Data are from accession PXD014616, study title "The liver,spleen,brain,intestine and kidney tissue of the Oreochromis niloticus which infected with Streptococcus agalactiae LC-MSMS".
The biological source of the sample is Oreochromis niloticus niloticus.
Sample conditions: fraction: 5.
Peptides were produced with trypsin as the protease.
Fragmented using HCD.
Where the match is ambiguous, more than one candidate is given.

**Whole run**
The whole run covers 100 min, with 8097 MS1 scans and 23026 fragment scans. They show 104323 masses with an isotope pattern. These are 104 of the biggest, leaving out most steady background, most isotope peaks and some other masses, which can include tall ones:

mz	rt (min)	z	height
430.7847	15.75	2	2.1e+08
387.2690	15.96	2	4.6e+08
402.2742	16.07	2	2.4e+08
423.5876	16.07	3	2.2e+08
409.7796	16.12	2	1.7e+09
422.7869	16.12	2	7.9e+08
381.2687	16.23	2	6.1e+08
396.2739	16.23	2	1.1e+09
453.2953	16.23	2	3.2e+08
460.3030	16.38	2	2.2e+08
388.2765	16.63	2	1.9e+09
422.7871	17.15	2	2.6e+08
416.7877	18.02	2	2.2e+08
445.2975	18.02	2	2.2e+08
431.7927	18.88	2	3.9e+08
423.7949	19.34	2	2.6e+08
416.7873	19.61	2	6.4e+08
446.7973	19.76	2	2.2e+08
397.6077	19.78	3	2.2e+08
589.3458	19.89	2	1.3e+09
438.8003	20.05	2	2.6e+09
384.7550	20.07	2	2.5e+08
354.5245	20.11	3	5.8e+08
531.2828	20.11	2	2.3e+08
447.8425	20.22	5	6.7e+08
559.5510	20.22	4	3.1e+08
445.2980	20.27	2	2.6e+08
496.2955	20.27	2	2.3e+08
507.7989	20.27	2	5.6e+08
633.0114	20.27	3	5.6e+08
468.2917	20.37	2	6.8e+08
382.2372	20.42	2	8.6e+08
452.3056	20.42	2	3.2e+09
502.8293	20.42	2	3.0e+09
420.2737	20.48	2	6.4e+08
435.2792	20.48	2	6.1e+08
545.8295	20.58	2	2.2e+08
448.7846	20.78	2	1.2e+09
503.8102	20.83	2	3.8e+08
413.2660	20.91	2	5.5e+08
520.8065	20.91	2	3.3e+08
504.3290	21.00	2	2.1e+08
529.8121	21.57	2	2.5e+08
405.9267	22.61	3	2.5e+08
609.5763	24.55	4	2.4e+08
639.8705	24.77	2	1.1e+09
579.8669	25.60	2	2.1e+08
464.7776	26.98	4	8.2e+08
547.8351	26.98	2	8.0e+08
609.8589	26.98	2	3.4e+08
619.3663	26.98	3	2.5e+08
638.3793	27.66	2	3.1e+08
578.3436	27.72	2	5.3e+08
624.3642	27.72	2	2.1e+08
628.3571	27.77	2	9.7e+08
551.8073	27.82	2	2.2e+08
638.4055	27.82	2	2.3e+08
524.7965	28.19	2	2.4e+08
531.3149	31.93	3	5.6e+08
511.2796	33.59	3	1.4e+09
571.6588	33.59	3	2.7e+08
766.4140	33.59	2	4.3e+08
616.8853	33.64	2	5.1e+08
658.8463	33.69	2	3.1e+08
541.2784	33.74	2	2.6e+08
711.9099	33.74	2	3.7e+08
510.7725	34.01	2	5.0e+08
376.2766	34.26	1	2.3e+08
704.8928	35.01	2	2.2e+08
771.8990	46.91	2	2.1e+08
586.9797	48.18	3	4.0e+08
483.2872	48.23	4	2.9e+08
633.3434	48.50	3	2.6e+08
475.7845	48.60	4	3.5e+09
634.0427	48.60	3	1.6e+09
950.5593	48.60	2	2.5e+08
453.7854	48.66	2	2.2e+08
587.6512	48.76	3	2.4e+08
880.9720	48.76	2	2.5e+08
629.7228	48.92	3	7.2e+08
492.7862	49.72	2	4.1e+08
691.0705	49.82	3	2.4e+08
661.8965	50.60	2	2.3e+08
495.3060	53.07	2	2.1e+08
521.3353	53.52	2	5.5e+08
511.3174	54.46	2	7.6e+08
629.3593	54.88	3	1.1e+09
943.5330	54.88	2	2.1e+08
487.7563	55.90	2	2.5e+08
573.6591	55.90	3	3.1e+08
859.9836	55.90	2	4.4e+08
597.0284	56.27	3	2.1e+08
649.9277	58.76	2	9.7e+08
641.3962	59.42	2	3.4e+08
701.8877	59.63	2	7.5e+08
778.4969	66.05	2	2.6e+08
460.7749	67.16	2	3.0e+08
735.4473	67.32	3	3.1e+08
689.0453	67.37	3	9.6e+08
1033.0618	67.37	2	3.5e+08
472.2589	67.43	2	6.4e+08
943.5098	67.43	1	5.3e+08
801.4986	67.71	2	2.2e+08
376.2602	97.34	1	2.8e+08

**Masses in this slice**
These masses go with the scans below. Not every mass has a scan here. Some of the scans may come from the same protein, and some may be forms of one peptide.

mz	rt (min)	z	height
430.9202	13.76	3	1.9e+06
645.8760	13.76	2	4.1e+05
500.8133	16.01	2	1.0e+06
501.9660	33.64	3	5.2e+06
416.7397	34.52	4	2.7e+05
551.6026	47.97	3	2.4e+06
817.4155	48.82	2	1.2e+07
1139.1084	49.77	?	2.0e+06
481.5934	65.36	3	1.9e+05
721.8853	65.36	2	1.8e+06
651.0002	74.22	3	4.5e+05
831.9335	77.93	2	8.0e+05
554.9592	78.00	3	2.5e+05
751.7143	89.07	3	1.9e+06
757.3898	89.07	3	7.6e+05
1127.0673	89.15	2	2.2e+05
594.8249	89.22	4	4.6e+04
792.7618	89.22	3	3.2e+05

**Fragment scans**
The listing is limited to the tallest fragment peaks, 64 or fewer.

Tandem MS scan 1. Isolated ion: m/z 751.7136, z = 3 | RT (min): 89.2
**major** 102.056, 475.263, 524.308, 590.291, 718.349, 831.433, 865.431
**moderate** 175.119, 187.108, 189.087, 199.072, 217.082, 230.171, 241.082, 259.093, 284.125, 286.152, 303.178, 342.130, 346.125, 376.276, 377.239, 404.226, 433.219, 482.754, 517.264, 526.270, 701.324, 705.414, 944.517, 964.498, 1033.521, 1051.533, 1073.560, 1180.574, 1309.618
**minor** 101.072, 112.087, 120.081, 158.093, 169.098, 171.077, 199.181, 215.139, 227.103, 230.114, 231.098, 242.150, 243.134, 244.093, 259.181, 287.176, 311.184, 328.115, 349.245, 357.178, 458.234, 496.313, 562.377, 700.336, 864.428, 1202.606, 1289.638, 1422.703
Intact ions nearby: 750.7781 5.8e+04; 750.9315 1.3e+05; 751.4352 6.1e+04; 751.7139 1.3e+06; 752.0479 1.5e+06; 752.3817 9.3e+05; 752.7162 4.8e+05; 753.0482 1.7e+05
Peptide call: (tmt)-FFPEDVSEELIQDATQR
P(correct): 0.99
Protein: Moesin a (MSN, A0A669F777)
Peak assignments:
m/z 101.072: Imm-Q
m/z 102.056: Imm-E
m/z 112.087: Imm-R-NH3
m/z 120.081: Imm-F
m/z 158.093: y1-NH3
m/z 169.098: int VS-H2O
m/z 175.119: y1
m/z 187.108: int VS
m/z 189.087: int SE-CO
m/z 199.072: int SE-H2O
m/z 215.139: int EL-CO
m/z 217.082: int SE
m/z 227.103: int PE
m/z 230.114: int TQ
m/z 230.171: cleaved tag
m/z 231.098: int EE-CO
m/z 241.082: int EE-H2O
m/z 242.150: int IQ
m/z 243.134: int EL
m/z 244.093: int QD
m/z 259.093: int EE
m/z 286.152: y2-NH3
m/z 303.178: y2
m/z 328.115: int SEE-H2O
m/z 342.130: int PED
m/z 346.125: int SEE
m/z 349.245: a1
m/z 357.178: int IQD
m/z 377.239: b1
m/z 404.226: y3
m/z 458.234: y4-NH3
m/z 475.263: y4
m/z 496.313: a2
m/z 524.308: b2
m/z 590.291: y5
m/z 700.336: y6-H2O
m/z 701.324: y6-NH3
m/z 718.349: y6
m/z 831.433: y7
m/z 865.431: b5
m/z 944.517: y8
m/z 964.498: b6
m/z 1033.521: b7-H2O
m/z 1051.533: b7
m/z 1073.560: y9
m/z 1180.574: b8
m/z 1202.606: y10
m/z 1289.638: y11
m/z 1309.618: b9
m/z 1422.703: b10

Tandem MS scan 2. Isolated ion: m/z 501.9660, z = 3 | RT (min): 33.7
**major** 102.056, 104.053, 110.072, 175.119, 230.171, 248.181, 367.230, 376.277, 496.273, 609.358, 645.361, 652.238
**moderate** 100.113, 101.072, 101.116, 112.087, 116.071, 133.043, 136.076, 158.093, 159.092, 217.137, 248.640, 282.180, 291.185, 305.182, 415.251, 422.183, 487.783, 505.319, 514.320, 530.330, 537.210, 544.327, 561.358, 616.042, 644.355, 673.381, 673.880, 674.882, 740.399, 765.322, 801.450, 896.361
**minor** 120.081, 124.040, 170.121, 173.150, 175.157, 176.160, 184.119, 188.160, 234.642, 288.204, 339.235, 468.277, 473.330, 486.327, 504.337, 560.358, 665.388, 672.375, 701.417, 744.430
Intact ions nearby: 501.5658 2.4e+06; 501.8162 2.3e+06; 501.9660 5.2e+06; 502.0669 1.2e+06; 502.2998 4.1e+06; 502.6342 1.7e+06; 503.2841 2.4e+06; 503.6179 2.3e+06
Peptide call: no confident match

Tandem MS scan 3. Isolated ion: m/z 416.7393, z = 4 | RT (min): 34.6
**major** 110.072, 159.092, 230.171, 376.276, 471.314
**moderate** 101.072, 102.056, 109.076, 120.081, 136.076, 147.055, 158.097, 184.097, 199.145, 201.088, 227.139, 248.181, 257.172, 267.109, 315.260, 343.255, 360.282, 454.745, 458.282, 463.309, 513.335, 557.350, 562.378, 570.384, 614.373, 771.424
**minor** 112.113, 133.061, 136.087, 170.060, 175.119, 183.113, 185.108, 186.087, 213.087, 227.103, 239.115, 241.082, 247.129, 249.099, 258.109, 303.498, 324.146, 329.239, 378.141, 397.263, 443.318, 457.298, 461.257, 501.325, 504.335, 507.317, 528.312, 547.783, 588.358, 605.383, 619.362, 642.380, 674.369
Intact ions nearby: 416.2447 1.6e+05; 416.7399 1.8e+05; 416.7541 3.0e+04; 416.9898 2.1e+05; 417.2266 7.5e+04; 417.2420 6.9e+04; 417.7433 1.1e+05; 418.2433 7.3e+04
Peptide call: (tmt)-IQVWHEEHK(tmt)
P(correct): 0.99
Protein: Moesin a (MSN, A0A669F777)
Peak assignments:
m/z 101.072: Imm-Q
m/z 102.056: Imm-E
m/z 110.072: Imm-H
m/z 159.092: Imm-W
m/z 230.171: cleaved tag
m/z 239.115: int HE-CO
m/z 249.099: int HE-H2O
m/z 257.172: y2++
m/z 267.109: int HE
m/z 303.498: y5+++
m/z 315.260: a1
m/z 324.146: int WH
m/z 343.255: b1
m/z 376.276: y1
m/z 443.318: a2
m/z 454.745: y5++
m/z 471.314: b2
m/z 513.335: y2
m/z 547.783: y6++
m/z 570.384: b3
m/z 642.380: y3
m/z 771.424: y4

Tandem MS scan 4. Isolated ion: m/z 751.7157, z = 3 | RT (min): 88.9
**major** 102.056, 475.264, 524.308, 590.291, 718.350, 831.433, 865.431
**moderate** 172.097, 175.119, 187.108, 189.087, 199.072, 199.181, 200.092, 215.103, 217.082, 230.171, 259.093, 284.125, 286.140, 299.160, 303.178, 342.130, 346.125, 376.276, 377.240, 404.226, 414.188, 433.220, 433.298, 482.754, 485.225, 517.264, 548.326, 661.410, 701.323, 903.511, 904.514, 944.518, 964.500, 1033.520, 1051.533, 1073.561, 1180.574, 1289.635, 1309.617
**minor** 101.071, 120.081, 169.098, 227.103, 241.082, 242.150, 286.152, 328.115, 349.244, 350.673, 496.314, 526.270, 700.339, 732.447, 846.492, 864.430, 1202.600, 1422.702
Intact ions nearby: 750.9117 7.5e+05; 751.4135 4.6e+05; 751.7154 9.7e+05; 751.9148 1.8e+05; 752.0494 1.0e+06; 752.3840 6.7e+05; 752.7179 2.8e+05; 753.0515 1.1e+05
Same precursor as scan 1 and at about the same time. The peaks in common include that scan's y4, y5, y6, y7, y8, y9, y10 and y11.
Peptide call: (tmt)-FFPEDVSEELIQDATQR
P(correct): 0.99
Protein: Moesin a (MSN, A0A669F777)
Peak assignments:
m/z 101.071: Imm-Q
m/z 102.056: Imm-E
m/z 120.081: Imm-F
m/z 169.098: int VS-H2O
m/z 175.119: y1
m/z 187.108: int VS
m/z 189.087: int SE-CO
m/z 199.072: int SE-H2O
m/z 215.103: int DV
m/z 217.082: int SE
m/z 227.103: int PE
m/z 230.171: cleaved tag
m/z 241.082: int EE-H2O
m/z 242.150: int IQ
m/z 259.093: int EE
m/z 286.152: y2-NH3
m/z 303.178: y2
m/z 328.115: int SEE-H2O
m/z 342.130: int PED
m/z 346.125: int SEE
m/z 349.244: a1
m/z 350.673: y6-H2O++
m/z 377.240: b1
m/z 404.226: y3
m/z 475.264: y4
m/z 496.314: a2
m/z 524.308: b2
m/z 590.291: y5
m/z 700.339: y6-H2O
m/z 701.323: y6-NH3
m/z 718.350: y6
m/z 831.433: y7
m/z 865.431: b5
m/z 944.518: y8
m/z 964.500: b6
m/z 1033.520: b7-H2O
m/z 1051.533: b7
m/z 1073.561: y9
m/z 1180.574: b8
m/z 1202.600: y10
m/z 1289.635: y11
m/z 1309.617: b9
m/z 1422.702: b10

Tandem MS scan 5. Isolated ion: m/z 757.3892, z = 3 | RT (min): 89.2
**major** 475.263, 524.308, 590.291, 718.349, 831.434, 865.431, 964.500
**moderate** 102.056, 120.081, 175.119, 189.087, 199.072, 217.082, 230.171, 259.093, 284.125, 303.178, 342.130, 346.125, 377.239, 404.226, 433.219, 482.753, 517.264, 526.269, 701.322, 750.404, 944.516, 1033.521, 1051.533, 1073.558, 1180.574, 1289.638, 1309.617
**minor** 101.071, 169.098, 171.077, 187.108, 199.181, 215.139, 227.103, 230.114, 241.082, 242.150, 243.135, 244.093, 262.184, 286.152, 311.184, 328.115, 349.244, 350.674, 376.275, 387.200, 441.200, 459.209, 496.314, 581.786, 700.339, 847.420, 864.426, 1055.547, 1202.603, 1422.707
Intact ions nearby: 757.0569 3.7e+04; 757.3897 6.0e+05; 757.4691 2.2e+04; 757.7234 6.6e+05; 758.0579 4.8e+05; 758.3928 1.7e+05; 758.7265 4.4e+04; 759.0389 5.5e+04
Peptide call: (tmt)-FYPEDVAEELIQEATQR with an M+3 precursor
P(correct): 0.99
Protein: a variant or close relative of Moesin a (MSN, A0A669F777)
Peak assignments:
m/z 101.071: Imm-Q
m/z 102.056: Imm-E
m/z 120.081: Imm-F
m/z 175.119: y1
m/z 230.171: cleaved tag
m/z 286.152: y2-NH3
m/z 303.178: y2
m/z 342.130: int PED
m/z 349.244: a1
m/z 377.239: b1
m/z 387.200: y3-NH3
m/z 404.226: y3
m/z 441.200: int PEDV
m/z 475.263: y4
m/z 864.426: y15++
m/z 1033.521: b7-H2O
m/z 1051.533: b7
m/z 1180.574: b8
m/z 1309.617: b9
m/z 1422.707: b10

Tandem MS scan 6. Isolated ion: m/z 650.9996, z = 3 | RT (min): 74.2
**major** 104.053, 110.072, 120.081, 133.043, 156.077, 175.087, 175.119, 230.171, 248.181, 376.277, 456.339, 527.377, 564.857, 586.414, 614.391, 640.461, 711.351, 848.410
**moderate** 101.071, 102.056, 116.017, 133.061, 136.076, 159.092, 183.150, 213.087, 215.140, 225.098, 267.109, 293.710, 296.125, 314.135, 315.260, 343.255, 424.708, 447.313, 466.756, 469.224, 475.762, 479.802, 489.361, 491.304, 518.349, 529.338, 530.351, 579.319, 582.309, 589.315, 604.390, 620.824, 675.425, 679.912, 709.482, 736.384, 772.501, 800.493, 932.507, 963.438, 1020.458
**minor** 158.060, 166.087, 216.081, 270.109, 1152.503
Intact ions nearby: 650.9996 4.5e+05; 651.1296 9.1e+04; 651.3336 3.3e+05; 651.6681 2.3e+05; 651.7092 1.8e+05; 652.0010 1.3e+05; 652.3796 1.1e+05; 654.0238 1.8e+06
Peptide call: (tmt)-ILALC(cam)MGN(deam)HELYMR
P(correct): 0.99
Protein: Moesin a (MSN, A0A669F777)
Peak assignments:
m/z 102.056: Imm-E
m/z 104.053: Imm-M
m/z 110.072: Imm-H
m/z 133.043: Imm-C(cam)
m/z 136.076: Imm-Y
m/z 175.119: y1
m/z 230.171: cleaved tag
m/z 315.260: a1
m/z 343.255: b1
m/z 424.708: y6++
m/z 456.339: b2
m/z 469.224: y3
m/z 527.377: b3
m/z 582.309: y4
m/z 620.824: b9++
m/z 640.461: b4
m/z 711.351: y5
m/z 772.501: a5
m/z 800.493: b5
m/z 848.410: y6
m/z 963.438: y7
m/z 1020.458: y8

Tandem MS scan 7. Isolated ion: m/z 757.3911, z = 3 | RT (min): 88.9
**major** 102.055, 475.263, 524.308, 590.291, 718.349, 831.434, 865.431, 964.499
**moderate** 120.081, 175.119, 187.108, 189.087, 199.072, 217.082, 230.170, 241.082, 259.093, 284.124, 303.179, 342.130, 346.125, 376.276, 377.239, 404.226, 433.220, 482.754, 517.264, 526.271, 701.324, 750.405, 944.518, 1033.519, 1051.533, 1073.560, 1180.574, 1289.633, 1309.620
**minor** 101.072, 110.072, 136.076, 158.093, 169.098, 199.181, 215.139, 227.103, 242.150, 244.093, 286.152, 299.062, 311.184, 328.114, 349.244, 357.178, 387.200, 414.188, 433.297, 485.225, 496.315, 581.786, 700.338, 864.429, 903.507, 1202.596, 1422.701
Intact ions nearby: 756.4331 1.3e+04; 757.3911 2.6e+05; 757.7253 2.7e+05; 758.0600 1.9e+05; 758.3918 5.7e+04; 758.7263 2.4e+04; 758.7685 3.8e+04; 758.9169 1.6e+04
Peptide call: (tmt)-FYPEDVAEELIQEATQR with an M+3 precursor
P(correct): 0.99
Protein: a variant or close relative of Moesin a (MSN, A0A669F777)
Peak assignments:
m/z 101.072: Imm-Q
m/z 102.055: Imm-E
m/z 120.081: Imm-F
m/z 136.076: Imm-Y
m/z 158.093: y1-NH3
m/z 175.119: y1
m/z 230.170: cleaved tag
m/z 286.152: y2-NH3
m/z 303.179: y2
m/z 342.130: int PED
m/z 349.244: a1
m/z 377.239: b1
m/z 387.200: y3-NH3
m/z 404.226: y3
m/z 475.263: y4
m/z 864.429: y15++
m/z 1033.519: b7-H2O
m/z 1051.533: b7
m/z 1180.574: b8
m/z 1309.620: b9
m/z 1422.701: b10

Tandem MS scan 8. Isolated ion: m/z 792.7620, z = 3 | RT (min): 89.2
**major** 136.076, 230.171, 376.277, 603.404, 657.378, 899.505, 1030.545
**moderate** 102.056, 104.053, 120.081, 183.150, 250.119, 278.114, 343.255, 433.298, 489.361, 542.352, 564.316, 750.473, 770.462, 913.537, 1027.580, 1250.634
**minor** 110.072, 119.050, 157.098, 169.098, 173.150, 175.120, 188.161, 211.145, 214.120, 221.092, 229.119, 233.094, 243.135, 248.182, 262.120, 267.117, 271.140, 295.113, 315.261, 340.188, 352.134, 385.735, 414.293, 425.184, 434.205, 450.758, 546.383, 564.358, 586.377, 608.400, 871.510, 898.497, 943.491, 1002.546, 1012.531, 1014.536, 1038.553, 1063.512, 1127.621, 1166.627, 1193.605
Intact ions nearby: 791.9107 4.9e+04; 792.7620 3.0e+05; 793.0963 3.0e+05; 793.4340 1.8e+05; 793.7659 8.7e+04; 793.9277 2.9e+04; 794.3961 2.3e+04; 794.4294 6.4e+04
Peptide call: (tmt)-IAQDLEMYGVNYFNIK(tmt)
P(correct): 0.99
Protein: Moesin a (MSN, A0A669F777)
Peak assignments:
m/z 102.056: Imm-E
m/z 104.053: Imm-M
m/z 120.081: Imm-F
m/z 136.076: Imm-Y
m/z 157.098: int GV
m/z 214.120: int VN
m/z 221.092: int YG
m/z 229.119: int DL
m/z 230.171: cleaved tag
m/z 243.135: int LE
m/z 250.119: int NY-CO
m/z 262.120: int FN
m/z 267.117: int MY-CO
m/z 271.140: int GVN
m/z 278.114: int NY
m/z 295.113: int MY
m/z 315.261: a1
m/z 343.255: b1
m/z 352.134: int MYG
m/z 376.277: y1
m/z 414.293: b2
m/z 425.184: int NYF
m/z 434.205: int YGVN
m/z 489.361: y2
m/z 542.352: b3
m/z 586.377: y3-NH3
m/z 603.404: y3
m/z 657.378: b4
m/z 750.473: y4
m/z 770.462: b5
m/z 871.510: a6
m/z 899.505: b6
m/z 913.537: y5
m/z 1002.546: a7
m/z 1012.531: b7-H2O
m/z 1027.580: y6
m/z 1030.545: b7
m/z 1193.605: b8
m/z 1250.634: b9

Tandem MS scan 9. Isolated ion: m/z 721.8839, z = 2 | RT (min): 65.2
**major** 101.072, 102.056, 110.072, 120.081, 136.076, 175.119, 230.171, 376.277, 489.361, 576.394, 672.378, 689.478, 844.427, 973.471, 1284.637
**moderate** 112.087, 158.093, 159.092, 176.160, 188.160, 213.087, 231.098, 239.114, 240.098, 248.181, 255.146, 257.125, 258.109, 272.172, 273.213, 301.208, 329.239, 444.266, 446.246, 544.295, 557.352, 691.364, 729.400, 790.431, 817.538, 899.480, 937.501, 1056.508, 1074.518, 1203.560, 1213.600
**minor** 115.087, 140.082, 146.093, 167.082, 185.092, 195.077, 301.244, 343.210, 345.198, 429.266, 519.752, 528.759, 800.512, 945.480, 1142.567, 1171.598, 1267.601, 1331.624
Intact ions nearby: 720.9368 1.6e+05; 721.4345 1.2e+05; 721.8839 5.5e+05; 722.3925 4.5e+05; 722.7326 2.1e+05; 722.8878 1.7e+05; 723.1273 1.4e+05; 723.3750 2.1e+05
Peptide call: (tmt)-AQDFVFYAPR
P(correct): 0.99
Protein: a variant or close relative of Moesin a (MSN, A0A669F777)
Peak assignments:
m/z 101.072: Imm-Q
m/z 112.087: Imm-R-NH3
m/z 120.081: Imm-F
m/z 136.076: Imm-Y
m/z 158.093: y1-NH3
m/z 175.119: y1
m/z 230.171: cleaved tag
m/z 255.146: y2-NH3
m/z 272.172: y2
m/z 273.213: a1
m/z 301.208: b1
m/z 343.210: y3
m/z 429.266: b2
m/z 544.295: b3
m/z 691.364: b4
m/z 790.431: b5
m/z 899.480: y7
m/z 937.501: b6
m/z 1142.567: y9
m/z 1171.598: b8

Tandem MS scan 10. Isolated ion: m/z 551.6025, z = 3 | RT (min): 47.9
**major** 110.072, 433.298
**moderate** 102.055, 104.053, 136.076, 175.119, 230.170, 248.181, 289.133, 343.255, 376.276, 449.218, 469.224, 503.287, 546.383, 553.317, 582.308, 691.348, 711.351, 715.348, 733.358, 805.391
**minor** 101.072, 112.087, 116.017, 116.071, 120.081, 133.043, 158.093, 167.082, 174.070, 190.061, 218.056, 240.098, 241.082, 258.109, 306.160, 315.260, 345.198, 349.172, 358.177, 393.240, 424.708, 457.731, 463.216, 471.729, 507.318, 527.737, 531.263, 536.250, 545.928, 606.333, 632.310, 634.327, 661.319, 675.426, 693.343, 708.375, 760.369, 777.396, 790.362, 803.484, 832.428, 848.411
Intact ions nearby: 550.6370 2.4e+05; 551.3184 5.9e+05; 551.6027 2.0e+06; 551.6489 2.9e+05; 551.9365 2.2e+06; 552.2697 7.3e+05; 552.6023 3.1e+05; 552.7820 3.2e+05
Against scan 6, the neutral mass is about 298.19 Da lighter. Recurring here: that scan's b1, y1, y3, y4, y5, y6 and y6++. Moved by the same mass, divided by the ion's charge: scan 6's b9++ to 471.729 (b6++ here).
Peptide call: (tmt)-LC(cam)MGNHELYMR
P(correct): 0.99
Protein: Moesin a (MSN, A0A669F777)
Peak assignments:
m/z 102.055: Imm-E
m/z 104.053: Imm-M
m/z 110.072: Imm-H
m/z 112.087: Imm-R-NH3
m/z 133.043: Imm-C(cam)
m/z 136.076: Imm-Y
m/z 158.093: y1-NH3
m/z 175.119: y1
m/z 230.170: cleaved tag
m/z 289.133: y2-NH3
m/z 306.160: y2
m/z 315.260: a1
m/z 343.255: b1
m/z 424.708: y6++
m/z 463.216: b6-NH3++
m/z 469.224: y3
m/z 471.729: b6++
m/z 503.287: b2
m/z 527.737: b7-NH3++
m/z 536.250: b7++
m/z 545.928: precursor-NH3+++
m/z 582.308: y4
m/z 606.333: a3
m/z 634.327: b3
m/z 691.348: b4
m/z 693.343: y5-H2O
m/z 711.351: y5
m/z 777.396: a5
m/z 805.391: b5
m/z 848.411: y6

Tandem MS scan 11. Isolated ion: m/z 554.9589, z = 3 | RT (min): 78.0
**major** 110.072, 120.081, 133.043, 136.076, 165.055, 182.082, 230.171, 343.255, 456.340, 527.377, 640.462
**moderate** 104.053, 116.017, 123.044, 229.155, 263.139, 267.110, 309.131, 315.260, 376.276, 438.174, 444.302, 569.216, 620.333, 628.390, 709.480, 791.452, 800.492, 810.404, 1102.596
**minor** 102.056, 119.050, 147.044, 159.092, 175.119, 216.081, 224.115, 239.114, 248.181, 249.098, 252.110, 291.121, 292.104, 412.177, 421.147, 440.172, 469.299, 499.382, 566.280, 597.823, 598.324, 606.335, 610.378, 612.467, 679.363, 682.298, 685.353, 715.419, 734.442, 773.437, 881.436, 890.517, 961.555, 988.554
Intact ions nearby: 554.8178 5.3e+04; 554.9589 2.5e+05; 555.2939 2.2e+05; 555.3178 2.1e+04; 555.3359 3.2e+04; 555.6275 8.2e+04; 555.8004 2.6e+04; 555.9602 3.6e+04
Compared with scan 6, this peptide measures about 288.12 Da lighter. Recurring here: that scan's b1, b2, b3, b4 and b5.
Peptide call: (tmt)-ILALC(cam)MGNHELY
P(correct): 0.99
Protein: Moesin a (MSN, A0A669F777)
Peak assignments:
m/z 102.056: Imm-E
m/z 104.053: Imm-M
m/z 110.072: Imm-H
m/z 133.043: Imm-C(cam)
m/z 136.076: Imm-Y
m/z 182.082: y1
m/z 224.115: int NH-CO
m/z 230.171: cleaved tag
m/z 239.114: int HE-CO
m/z 249.098: int HE-H2O
m/z 252.110: int NH
m/z 267.110: int HE
m/z 309.131: int GNH
m/z 315.260: a1
m/z 343.255: b1
m/z 438.174: int GNHE
m/z 440.172: int MGNH
m/z 456.340: b2
m/z 499.382: a3
m/z 527.377: b3
m/z 612.467: a4
m/z 620.333: b9++
m/z 640.462: b4
m/z 800.492: b5
m/z 988.554: b7
m/z 1102.596: b8

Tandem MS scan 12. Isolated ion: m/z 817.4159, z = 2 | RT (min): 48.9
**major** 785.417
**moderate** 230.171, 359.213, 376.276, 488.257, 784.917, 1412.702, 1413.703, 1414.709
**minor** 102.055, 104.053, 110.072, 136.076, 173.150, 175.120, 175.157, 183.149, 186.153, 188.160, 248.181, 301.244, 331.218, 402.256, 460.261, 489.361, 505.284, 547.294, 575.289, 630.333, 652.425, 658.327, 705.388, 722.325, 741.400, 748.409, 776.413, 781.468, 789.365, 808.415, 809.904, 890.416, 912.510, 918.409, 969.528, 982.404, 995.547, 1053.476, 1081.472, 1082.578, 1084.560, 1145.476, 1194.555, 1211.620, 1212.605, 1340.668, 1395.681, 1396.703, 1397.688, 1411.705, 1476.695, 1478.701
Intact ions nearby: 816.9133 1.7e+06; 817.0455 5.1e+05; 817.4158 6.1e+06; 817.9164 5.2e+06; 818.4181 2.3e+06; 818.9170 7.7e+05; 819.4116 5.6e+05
Peptide call: (tmt)-EESM(ox)MEYLK(tmt)
P(correct): 0.99
Protein: Moesin a (MSN, A0A669F777)
Peak assignments:
m/z 102.055: Imm-E
m/z 104.053: Imm-M
m/z 136.076: Imm-Y
m/z 230.171: cleaved tag
m/z 331.218: a1
m/z 359.213: b1
m/z 376.276: y1
m/z 460.261: a2
m/z 488.257: b2
m/z 489.361: y2
m/z 547.294: a3
m/z 575.289: b3
m/z 652.425: y3
m/z 658.327: b4-CH4SO
m/z 722.325: b4
m/z 781.468: y4
m/z 785.417: precursor-CH4SO++
m/z 789.365: b5-CH4SO
m/z 808.415: precursor-H2O++
m/z 912.510: y5
m/z 918.409: b6-CH4SO
m/z 982.404: b6
m/z 995.547: y6-CH4SO
m/z 1081.472: b7-CH4SO
m/z 1082.578: y7-CH4SO
m/z 1145.476: b7
m/z 1194.555: b8-CH4SO
m/z 1211.620: y8-CH4SO

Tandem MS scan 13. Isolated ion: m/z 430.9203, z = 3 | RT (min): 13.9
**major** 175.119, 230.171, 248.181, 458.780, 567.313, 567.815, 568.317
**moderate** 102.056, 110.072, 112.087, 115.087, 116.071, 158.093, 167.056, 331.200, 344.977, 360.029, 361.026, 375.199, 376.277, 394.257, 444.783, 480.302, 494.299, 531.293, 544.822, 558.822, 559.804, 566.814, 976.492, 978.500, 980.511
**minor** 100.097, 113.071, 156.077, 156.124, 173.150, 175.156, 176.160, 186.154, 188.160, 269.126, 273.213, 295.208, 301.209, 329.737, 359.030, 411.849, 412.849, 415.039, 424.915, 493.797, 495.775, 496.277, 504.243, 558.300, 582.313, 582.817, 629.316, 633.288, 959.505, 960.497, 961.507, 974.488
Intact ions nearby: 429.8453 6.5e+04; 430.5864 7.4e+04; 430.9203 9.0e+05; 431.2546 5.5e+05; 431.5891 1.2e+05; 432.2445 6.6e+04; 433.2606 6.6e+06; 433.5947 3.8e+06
Peptide call: (tmt)-AK(tmt)EEAER
P(correct): 0.90
Protein: a variant or close relative of Moesin a (MSN, A0A669F777)
Peak assignments:
m/z 102.056: Imm-E
m/z 112.087: Imm-R-NH3
m/z 158.093: y1-NH3
m/z 175.119: y1
m/z 230.171: cleaved tag
m/z 273.213: a1
m/z 301.209: b1
m/z 329.737: b2++
m/z 375.199: y3
m/z 394.257: b3++
m/z 424.915: precursor-H2O+++
m/z 458.780: b4++
m/z 494.299: b5++
m/z 495.775: y6++
m/z 504.243: y4
m/z 558.822: b6++
m/z 633.288: y5

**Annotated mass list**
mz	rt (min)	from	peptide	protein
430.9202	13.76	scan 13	(tmt)-AK(tmt)EEAER	a variant or close relative of MSN
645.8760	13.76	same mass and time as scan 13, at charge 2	(tmt)-AK(tmt)EEAER	a variant or close relative of MSN
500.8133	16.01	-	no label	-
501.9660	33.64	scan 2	no label	-
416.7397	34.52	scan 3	(tmt)-IQVWHEEHK(tmt)	MSN
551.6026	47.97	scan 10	(tmt)-LC(cam)MGNHELYMR	MSN
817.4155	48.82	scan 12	(tmt)-EESM(ox)MEYLK(tmt)	MSN
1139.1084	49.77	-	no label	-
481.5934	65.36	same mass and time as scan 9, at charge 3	(tmt)-AQDFVFYAPR	a variant or close relative of MSN
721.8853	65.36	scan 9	(tmt)-AQDFVFYAPR	a variant or close relative of MSN
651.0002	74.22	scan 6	(tmt)-ILALC(cam)MGN(deam)HELYMR	MSN
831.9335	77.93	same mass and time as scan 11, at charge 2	(tmt)-ILALC(cam)MGNHELY	MSN
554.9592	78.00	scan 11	(tmt)-ILALC(cam)MGNHELY	MSN
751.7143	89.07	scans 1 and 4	(tmt)-FFPEDVSEELIQDATQR	MSN
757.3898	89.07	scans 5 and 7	(tmt)-FYPEDVAEELIQEATQR with an M+3 precursor	a variant or close relative of MSN
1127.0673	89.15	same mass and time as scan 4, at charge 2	(tmt)-FFPEDVSEELIQDATQR	MSN
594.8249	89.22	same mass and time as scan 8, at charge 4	(tmt)-IAQDLEMYGVNYFNIK(tmt)	MSN
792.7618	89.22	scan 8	(tmt)-IAQDLEMYGVNYFNIK(tmt)	MSN

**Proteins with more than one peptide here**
- Scans 1, 3, 4, 5, 6, 7, 8, 9, 10, 11, 12 and 13: 10 peptides of Moesin a (MSN, A0A669F777) or of its close relatives.